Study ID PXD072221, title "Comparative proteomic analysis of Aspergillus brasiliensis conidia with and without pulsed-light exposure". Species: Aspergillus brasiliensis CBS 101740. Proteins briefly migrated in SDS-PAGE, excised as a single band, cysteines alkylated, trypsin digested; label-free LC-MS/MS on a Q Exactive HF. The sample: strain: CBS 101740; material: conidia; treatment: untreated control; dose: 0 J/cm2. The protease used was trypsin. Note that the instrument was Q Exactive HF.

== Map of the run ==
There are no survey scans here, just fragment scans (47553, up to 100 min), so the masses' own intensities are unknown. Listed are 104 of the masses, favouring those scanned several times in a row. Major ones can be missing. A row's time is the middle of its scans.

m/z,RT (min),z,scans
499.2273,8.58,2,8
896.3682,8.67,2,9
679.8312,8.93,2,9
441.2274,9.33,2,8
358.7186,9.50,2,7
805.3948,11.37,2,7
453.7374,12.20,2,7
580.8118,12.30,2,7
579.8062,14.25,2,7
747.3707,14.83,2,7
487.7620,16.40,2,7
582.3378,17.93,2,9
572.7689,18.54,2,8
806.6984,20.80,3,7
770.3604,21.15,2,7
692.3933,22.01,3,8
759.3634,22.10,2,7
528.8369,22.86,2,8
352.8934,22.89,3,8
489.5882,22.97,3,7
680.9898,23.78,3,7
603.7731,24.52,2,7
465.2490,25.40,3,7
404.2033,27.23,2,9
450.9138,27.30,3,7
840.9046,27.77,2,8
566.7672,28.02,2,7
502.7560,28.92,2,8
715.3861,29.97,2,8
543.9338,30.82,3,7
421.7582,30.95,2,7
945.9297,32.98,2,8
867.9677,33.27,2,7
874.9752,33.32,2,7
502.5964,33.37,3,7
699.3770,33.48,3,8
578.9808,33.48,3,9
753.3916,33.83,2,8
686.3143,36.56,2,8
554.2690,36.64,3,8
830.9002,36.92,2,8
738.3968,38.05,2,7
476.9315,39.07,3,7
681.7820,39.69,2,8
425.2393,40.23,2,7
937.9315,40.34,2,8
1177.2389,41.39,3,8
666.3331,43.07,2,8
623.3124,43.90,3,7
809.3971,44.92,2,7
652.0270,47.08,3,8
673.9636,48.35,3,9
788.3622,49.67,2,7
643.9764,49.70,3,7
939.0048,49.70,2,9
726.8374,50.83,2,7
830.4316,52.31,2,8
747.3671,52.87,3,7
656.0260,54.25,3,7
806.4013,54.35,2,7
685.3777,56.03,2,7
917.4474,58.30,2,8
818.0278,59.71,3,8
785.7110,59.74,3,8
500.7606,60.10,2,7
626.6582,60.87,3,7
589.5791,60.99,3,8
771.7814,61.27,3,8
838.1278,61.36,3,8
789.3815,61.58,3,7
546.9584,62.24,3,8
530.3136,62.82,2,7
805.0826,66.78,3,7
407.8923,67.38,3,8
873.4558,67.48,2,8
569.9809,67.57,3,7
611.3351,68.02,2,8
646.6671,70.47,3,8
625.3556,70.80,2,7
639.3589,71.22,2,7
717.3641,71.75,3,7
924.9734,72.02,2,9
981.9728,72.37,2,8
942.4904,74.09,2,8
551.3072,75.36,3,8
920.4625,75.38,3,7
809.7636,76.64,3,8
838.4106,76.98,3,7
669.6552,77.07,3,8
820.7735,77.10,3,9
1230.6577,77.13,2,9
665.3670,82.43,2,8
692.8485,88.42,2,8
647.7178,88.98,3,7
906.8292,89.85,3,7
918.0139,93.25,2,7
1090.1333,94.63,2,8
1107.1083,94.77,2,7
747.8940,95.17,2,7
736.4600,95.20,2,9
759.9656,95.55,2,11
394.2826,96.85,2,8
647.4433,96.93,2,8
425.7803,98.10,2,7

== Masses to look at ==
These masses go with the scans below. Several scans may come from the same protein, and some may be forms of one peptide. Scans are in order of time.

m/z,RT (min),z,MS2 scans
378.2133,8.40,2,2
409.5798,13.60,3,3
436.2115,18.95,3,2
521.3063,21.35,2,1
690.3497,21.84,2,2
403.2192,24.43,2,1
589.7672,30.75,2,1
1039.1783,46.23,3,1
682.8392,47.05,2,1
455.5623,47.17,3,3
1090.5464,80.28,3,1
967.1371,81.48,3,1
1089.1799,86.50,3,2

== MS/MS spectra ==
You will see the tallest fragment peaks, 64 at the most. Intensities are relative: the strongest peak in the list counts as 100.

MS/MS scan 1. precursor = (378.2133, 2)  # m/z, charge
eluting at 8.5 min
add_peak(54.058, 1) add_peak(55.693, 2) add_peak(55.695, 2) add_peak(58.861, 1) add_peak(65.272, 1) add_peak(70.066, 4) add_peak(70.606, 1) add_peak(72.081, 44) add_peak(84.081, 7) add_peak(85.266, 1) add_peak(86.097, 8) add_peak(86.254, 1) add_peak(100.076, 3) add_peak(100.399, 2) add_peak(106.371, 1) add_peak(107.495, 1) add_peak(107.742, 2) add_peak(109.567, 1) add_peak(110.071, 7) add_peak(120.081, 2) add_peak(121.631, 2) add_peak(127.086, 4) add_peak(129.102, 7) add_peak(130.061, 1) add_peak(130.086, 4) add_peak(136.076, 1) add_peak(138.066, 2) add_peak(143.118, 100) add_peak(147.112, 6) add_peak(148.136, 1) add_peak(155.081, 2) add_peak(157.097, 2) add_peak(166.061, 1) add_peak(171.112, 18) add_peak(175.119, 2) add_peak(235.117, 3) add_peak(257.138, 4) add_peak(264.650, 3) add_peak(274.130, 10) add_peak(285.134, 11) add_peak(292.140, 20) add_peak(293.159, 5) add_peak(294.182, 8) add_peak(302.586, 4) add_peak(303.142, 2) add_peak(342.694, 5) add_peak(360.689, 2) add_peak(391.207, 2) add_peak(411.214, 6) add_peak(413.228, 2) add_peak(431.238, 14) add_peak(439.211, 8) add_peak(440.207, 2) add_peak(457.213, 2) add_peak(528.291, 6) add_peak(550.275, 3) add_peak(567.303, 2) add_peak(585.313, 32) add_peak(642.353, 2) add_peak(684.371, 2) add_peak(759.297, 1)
Likeliest peptide: AVGPHFK
Confidence: very strong
From: L-xylulose reductase (ASPBRDRAFT_46084, A0A1L9UB81)
Fragment matches: a2 = 143.118; imm(V) = 72.081; y5 = 585.313; int GPH = 292.140; b2 = 171.112; y3 = 431.238; int HF = 285.134; int GPHF = 439.211; y2 = 294.182; imm(H) = 110.071; y1-H2O = 129.102; imm(K-NH3) = 84.081; y4 = 528.291; y1 = 147.112; y6++ = 342.694; y5++ = 293.159; imm(P) = 70.066; int HF-CO = 257.138; int GP-CO = 127.086; y1-NH3 = 130.086; int PH = 235.117; y4++ = 264.650; y3-H2O = 413.228; int GP = 155.081; imm(F) = 120.081; int VGPH = 391.207; int VG = 157.097

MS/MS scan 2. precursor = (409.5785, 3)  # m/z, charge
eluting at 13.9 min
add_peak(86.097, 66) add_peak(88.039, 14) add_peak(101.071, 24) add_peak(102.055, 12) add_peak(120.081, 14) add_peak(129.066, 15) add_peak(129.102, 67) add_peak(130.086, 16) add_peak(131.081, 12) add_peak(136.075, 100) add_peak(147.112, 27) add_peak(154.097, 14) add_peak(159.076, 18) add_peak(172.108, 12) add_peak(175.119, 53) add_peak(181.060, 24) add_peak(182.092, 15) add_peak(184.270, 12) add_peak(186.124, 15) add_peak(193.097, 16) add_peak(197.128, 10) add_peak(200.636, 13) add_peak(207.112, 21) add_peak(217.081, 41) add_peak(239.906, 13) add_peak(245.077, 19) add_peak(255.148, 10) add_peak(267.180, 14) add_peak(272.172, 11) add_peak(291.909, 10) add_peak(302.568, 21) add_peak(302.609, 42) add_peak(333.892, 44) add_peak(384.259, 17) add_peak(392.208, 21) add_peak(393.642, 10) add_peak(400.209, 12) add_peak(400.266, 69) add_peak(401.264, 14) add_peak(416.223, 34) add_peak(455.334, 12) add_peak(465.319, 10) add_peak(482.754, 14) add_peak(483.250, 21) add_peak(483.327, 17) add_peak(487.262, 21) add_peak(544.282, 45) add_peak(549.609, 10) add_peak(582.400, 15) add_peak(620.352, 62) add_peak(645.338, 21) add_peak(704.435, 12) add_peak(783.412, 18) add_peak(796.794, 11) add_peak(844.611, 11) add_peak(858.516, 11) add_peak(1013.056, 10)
Likeliest peptide: GKVVVVTGASGPR
Confidence: very strong
From: L-xylulose reductase (ASPBRDRAFT_46084, A0A1L9UB81)
Fragment matches: y1 = 175.119; y6 = 544.282; y4 = 416.223; y5 = 487.262; y7 = 645.338; b4 = 384.259; b5 = 483.327; b2 = 186.124; b6 = 582.400; b3-H2O = 267.180; a5 = 455.334; y2 = 272.172; y2-NH3 = 255.148; b5-H2O = 465.319

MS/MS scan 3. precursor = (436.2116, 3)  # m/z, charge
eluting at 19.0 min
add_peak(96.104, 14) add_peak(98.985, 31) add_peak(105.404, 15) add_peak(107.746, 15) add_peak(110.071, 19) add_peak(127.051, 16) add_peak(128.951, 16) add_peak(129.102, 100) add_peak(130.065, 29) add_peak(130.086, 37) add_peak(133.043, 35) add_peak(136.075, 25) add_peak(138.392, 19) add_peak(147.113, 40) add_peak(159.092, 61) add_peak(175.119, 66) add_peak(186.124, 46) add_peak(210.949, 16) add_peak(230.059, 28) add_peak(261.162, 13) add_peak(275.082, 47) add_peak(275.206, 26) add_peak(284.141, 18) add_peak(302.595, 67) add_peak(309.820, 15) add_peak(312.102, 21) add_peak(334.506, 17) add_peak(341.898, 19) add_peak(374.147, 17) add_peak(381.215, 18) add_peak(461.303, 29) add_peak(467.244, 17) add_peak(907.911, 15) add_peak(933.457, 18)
Likeliest peptide: C(cam)NVGDWNSVKK
Confidence: very strong
From: L-xylulose reductase (ASPBRDRAFT_46084, A0A1L9UB81)
Fragment matches: y1-H2O = 129.102; imm(W) = 159.092; b2 = 275.082; y1 = 147.113; y1-NH3 = 130.086; a1 = 133.043; y4 = 461.303; y2 = 275.206; y6++ = 381.215; y8++ = 467.244; b3 = 374.147

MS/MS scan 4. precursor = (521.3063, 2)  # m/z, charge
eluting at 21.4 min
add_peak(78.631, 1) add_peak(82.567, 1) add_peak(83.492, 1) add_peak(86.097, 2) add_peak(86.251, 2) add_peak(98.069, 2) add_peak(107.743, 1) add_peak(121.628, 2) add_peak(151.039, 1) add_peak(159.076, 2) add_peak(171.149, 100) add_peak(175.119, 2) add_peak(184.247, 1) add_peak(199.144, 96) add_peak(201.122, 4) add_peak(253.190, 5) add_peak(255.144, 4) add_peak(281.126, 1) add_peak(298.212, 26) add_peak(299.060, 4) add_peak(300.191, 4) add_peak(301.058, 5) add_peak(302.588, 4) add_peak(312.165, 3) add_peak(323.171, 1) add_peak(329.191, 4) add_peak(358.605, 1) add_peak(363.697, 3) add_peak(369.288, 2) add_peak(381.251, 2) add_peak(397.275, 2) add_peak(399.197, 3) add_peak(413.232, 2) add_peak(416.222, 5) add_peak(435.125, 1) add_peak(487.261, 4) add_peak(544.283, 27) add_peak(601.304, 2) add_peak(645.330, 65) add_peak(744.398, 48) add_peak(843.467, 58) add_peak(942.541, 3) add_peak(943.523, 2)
Relative to scan 2, this peptide measures about 185.12 Da lighter. The peaks in common include that scan's y1, y4, y5, y6 and y7. Moved by the same mass: scan 2's b4 to 199.144 (b2 here), b5 to 298.212 (b3 here), b6 to 397.275 (b4 here).
Likeliest peptide: VVVVTGASGPR
Confidence: very strong
From: L-xylulose reductase (ASPBRDRAFT_46084, A0A1L9UB81)
Fragment matches: a2 = 171.149; b2 = 199.144; y7 = 645.330; y9 = 843.467; y8 = 744.398; y6 = 544.283; b3 = 298.212; y4 = 416.222; y5 = 487.261; y3 = 329.191; int VVT = 300.191; y2-NH3 = 255.144; int VT = 201.122; y3-NH3 = 312.165; y10 = 942.541; y8-H2O++ = 363.697; y4-NH3 = 399.197; y9-H2O++ = 413.232; y1 = 175.119; b4 = 397.275; a4 = 369.288; int TG = 159.076; y7++ = 323.171

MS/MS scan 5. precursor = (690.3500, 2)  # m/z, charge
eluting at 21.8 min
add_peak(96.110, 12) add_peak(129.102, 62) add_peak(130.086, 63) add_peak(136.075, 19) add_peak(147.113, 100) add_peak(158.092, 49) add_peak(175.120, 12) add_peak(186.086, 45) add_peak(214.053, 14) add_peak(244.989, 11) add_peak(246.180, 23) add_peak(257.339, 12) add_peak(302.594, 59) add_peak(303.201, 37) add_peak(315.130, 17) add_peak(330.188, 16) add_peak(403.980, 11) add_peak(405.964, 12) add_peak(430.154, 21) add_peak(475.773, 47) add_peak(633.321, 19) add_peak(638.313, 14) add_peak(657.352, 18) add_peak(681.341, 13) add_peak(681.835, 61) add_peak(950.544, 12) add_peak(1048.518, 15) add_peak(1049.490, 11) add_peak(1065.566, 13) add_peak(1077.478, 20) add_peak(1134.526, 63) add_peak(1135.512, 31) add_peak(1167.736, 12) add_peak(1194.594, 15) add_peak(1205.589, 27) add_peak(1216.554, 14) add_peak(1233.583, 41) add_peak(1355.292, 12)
Likeliest peptide: NAEDLRNTYGVK
Confidence: very strong
From: L-xylulose reductase (ASPBRDRAFT_46084, A0A1L9UB81)
Fragment matches: y1 = 147.113; b10 = 1134.526; y1-NH3 = 130.086; y1-H2O = 129.102; parent-NH3++ = 681.835; a2 = 158.092; y8++ = 475.773; b2 = 186.086; b11 = 1233.583; y3 = 303.201; a11 = 1205.589; y2 = 246.180; b4 = 430.154; y11++ = 633.321; imm(Y) = 136.075; b3 = 315.130; y10 = 1194.594; b11-NH3 = 1216.554; y9 = 1065.566; parent-H2O++ = 681.341; y8 = 950.544

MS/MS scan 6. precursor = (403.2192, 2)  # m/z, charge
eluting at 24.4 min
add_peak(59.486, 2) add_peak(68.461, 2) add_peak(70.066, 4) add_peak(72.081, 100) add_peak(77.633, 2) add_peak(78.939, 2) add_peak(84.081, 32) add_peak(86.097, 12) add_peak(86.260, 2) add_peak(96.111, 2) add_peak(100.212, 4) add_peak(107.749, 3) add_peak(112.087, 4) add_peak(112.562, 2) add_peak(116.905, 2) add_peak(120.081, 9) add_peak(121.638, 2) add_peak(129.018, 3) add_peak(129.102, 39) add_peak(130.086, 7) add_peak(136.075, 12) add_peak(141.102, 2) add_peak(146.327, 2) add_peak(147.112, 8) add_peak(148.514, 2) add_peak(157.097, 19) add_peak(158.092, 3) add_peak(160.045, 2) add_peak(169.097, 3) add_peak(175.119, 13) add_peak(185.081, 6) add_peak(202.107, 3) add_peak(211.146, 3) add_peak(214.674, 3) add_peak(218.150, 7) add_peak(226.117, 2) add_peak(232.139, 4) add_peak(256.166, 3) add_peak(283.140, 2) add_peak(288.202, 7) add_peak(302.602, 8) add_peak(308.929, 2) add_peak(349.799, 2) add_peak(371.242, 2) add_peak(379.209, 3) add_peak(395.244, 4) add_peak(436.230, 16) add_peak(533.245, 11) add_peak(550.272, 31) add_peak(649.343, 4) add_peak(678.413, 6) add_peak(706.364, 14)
Likeliest peptide: none found

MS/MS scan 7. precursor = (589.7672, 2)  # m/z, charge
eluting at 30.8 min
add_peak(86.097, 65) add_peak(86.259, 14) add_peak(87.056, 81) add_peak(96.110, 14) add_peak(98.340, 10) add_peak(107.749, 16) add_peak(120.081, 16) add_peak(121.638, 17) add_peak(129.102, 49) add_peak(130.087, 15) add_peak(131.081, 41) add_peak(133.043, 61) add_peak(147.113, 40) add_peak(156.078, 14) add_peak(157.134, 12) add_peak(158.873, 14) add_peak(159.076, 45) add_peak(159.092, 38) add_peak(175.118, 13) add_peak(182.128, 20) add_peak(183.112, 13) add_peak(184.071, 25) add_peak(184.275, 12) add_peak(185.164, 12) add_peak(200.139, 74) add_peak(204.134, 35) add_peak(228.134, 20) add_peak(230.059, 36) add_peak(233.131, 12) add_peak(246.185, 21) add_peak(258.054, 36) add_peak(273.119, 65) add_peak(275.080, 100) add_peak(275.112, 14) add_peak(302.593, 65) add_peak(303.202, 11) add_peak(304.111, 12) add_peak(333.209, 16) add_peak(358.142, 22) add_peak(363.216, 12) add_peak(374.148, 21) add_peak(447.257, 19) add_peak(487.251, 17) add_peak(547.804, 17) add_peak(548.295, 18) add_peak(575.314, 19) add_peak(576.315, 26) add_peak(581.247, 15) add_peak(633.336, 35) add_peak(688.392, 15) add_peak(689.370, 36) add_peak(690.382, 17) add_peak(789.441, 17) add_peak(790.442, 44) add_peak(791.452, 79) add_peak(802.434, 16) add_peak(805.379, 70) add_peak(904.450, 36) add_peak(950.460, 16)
Compared with scan 3, this peptide measures about 128.09 Da lighter. Shared peaks include scan 3's b2, b3 and y1. Moved by the same mass: that scan's y4 to 333.209 (y3 here).
Likeliest peptide: C(cam)NVGDWNSVK
Confidence: very strong
From: L-xylulose reductase (ASPBRDRAFT_46084, A0A1L9UB81)
Fragment matches: b2 = 275.080; imm(N) = 87.056; y7 = 805.379; a1 = 133.043; y1-H2O = 129.102; y1 = 147.113; imm(W) = 159.092; y8 = 904.450; b2-NH3 = 258.054; y5 = 633.336; y2 = 246.185; b3 = 374.148; y4 = 447.257; y3 = 333.209; y1-NH3 = 130.087; parent-NH3++ = 581.247

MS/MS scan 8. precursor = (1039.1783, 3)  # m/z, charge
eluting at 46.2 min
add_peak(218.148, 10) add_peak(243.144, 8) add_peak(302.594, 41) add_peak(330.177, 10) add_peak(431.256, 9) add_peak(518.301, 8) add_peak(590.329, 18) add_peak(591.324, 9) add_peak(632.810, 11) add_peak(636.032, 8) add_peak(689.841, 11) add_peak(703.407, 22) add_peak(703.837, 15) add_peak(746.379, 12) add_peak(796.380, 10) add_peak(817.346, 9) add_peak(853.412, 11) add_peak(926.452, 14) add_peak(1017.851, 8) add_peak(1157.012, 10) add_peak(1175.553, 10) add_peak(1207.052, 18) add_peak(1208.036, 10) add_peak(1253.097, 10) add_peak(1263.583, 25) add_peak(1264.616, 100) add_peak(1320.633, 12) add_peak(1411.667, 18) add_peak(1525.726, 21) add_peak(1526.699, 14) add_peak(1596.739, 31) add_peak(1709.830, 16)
Likeliest peptide: GKGSFIITSSM(ox)SGHIANFPQEQTSYNVAK
Confidence: strong
From: L-xylulose reductase (ASPBRDRAFT_46084, A0A1L9UB81)
Fragment matches: y11 = 1264.616; y14 = 1596.739; y23++ = 1263.583; b7 = 703.407; y13 = 1525.726; b6 = 590.329; y22++ = 1207.052; y12 = 1411.667; y15 = 1709.830; b14++ = 703.837; b18++ = 926.452; y11++ = 632.810; b4 = 330.177; b24-NH3++ = 1253.097; y2 = 218.148; y4 = 431.256; b3 = 243.144

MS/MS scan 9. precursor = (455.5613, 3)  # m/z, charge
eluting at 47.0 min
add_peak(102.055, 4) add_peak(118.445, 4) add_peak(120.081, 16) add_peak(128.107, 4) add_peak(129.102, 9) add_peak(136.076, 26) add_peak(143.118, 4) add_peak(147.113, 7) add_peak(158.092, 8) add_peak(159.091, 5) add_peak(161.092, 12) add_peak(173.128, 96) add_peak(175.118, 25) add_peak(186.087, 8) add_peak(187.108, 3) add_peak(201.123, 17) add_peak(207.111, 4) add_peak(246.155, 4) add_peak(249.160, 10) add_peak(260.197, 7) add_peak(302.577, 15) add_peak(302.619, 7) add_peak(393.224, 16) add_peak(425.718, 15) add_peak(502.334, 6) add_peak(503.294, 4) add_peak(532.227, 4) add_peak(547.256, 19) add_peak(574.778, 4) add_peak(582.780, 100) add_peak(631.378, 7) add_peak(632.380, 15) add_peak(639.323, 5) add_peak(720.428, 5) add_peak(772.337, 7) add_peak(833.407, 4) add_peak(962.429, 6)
Likeliest peptide: SLANEWRDFAR
Confidence: very strong
From: L-xylulose reductase (ASPBRDRAFT_46084, A0A1L9UB81)
Fragment matches: y9++ = 582.780; a2 = 173.128; y1 = 175.118; y8++ = 547.256; b2 = 201.123; y3 = 393.224; imm(F) = 120.081; y6++ = 425.718; y1-NH3 = 158.092; int AN = 186.087; imm(W) = 159.091; y10++ = 639.323; y6-NH3 = 833.407; y2 = 246.155; imm(E) = 102.055

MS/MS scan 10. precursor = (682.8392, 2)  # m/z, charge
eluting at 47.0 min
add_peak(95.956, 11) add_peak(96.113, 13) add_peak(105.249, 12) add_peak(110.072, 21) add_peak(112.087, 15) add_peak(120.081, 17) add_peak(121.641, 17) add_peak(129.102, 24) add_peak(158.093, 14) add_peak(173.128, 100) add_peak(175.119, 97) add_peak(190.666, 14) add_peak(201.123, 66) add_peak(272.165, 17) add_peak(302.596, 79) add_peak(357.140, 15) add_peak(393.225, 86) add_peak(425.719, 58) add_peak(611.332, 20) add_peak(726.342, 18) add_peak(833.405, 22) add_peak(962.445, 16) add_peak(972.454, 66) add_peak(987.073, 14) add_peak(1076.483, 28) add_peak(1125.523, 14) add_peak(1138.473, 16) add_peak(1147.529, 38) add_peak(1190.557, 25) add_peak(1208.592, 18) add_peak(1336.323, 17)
Same neutral mass as scan 9, in a different charge state and at about the same time. Shared peaks include scan 9's b2, y1, y3 and y6++.
Likeliest peptide: SLANEWRDFAR
Confidence: very strong
From: L-xylulose reductase (ASPBRDRAFT_46084, A0A1L9UB81)
Fragment matches: a2 = 173.128; y1 = 175.119; y3 = 393.225; b2 = 201.123; b8 = 972.454; y6++ = 425.719; y9-NH3 = 1147.529; y8-NH3 = 1076.483; b10 = 1190.557; y6-NH3 = 833.405; imm(F) = 120.081; b3 = 272.165; y7-NH3 = 962.445; imm(R-NH3) = 112.087; y1-NH3 = 158.093

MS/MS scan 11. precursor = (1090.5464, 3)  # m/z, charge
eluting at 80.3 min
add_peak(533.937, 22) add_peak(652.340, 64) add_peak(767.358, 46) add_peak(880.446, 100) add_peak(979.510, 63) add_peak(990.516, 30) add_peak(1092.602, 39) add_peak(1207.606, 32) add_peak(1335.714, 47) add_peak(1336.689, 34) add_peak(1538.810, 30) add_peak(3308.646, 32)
Likeliest peptide: ELKGAYVYLASDASTYTTGADLVIDGGYTVR
Confidence: weak
From: L-xylulose reductase (ASPBRDRAFT_46084, A0A1L9UB81), if the peptide is right
Fragment matches: y8 = 880.446; y6 = 652.340; y9 = 979.510; y13 = 1335.714; y7 = 767.358; y10 = 1092.602

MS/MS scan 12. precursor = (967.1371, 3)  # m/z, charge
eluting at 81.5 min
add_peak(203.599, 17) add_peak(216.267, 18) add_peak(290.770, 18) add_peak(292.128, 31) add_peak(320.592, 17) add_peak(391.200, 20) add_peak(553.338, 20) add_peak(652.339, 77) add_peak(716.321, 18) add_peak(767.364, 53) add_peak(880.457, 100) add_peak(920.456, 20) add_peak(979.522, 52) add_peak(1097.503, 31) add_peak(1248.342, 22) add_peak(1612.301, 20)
Likeliest peptide: GAYVYLASDASTYTTGADLVIDGGYTVR
Confidence: weak
From: L-xylulose reductase (ASPBRDRAFT_46084, A0A1L9UB81), if the peptide is right
Fragment matches: y8 = 880.457; y6 = 652.339; y7 = 767.364; y9 = 979.522; b3 = 292.128; b4 = 391.200

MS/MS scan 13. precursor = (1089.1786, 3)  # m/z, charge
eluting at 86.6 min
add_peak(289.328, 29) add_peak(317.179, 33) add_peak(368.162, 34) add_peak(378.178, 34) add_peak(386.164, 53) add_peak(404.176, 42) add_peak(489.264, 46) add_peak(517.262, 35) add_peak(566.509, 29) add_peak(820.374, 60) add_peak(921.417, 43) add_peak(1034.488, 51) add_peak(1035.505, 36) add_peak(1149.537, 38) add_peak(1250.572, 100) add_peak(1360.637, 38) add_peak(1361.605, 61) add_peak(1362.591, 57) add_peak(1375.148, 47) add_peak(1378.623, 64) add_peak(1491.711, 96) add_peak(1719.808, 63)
Likeliest peptide: TASSGILDGSVQDWEEVIQTDLTGTFHC(cam)AK
Confidence: strong
From: L-xylulose reductase (ASPBRDRAFT_46084, A0A1L9UB81)
Fragment matches: y11 = 1250.572; y13 = 1491.711; y12 = 1378.623; y15 = 1719.808; y12-NH3 = 1361.605; y7 = 820.374; b5-H2O = 386.164; y9 = 1034.488; y24++ = 1375.148; a6 = 489.264; y8 = 921.417; b5 = 404.176; y10 = 1149.537; y12-H2O = 1360.637; b6 = 517.262; y3 = 378.178

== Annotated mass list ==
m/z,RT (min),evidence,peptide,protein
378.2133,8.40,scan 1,AVGPHFK,L-xylulose reductase (A0A1L9UB81)
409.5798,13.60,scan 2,GKVVVVTGASGPR,L-xylulose reductase (A0A1L9UB81)
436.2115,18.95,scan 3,C(cam)NVGDWNSVKK,L-xylulose reductase (A0A1L9UB81)
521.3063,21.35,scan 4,VVVVTGASGPR,L-xylulose reductase (A0A1L9UB81)
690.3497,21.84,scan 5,NAEDLRNTYGVK,L-xylulose reductase (A0A1L9UB81)
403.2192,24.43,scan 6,unknown,-
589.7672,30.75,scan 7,C(cam)NVGDWNSVK,L-xylulose reductase (A0A1L9UB81)
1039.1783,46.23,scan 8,GKGSFIITSSM(ox)SGHIANFPQEQTSYNVAK,L-xylulose reductase (A0A1L9UB81)
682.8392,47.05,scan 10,SLANEWRDFAR,L-xylulose reductase (A0A1L9UB81)
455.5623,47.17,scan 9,SLANEWRDFAR,L-xylulose reductase (A0A1L9UB81)
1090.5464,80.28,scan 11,ELKGAYVYLASDASTYTTGADLVIDGGYTVR (uncertain),"L-xylulose reductase (A0A1L9UB81), if the peptide is right"
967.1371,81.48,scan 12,GAYVYLASDASTYTTGADLVIDGGYTVR (uncertain),"L-xylulose reductase (A0A1L9UB81), if the peptide is right"
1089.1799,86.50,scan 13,TASSGILDGSVQDWEEVIQTDLTGTFHC(cam)AK,L-xylulose reductase (A0A1L9UB81)

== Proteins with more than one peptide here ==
- Scans 1, 2, 3, 4, 5, 7, 8, 9, 10 and 13: 9 peptides of L-xylulose reductase (ASPBRDRAFT_46084, A0A1L9UB81). These scans cover residues 58-70, 101-112, 118-128, 150-186, 189-217 and 226-236 of its 305 residues. Scans 11 and 12 may belong here too.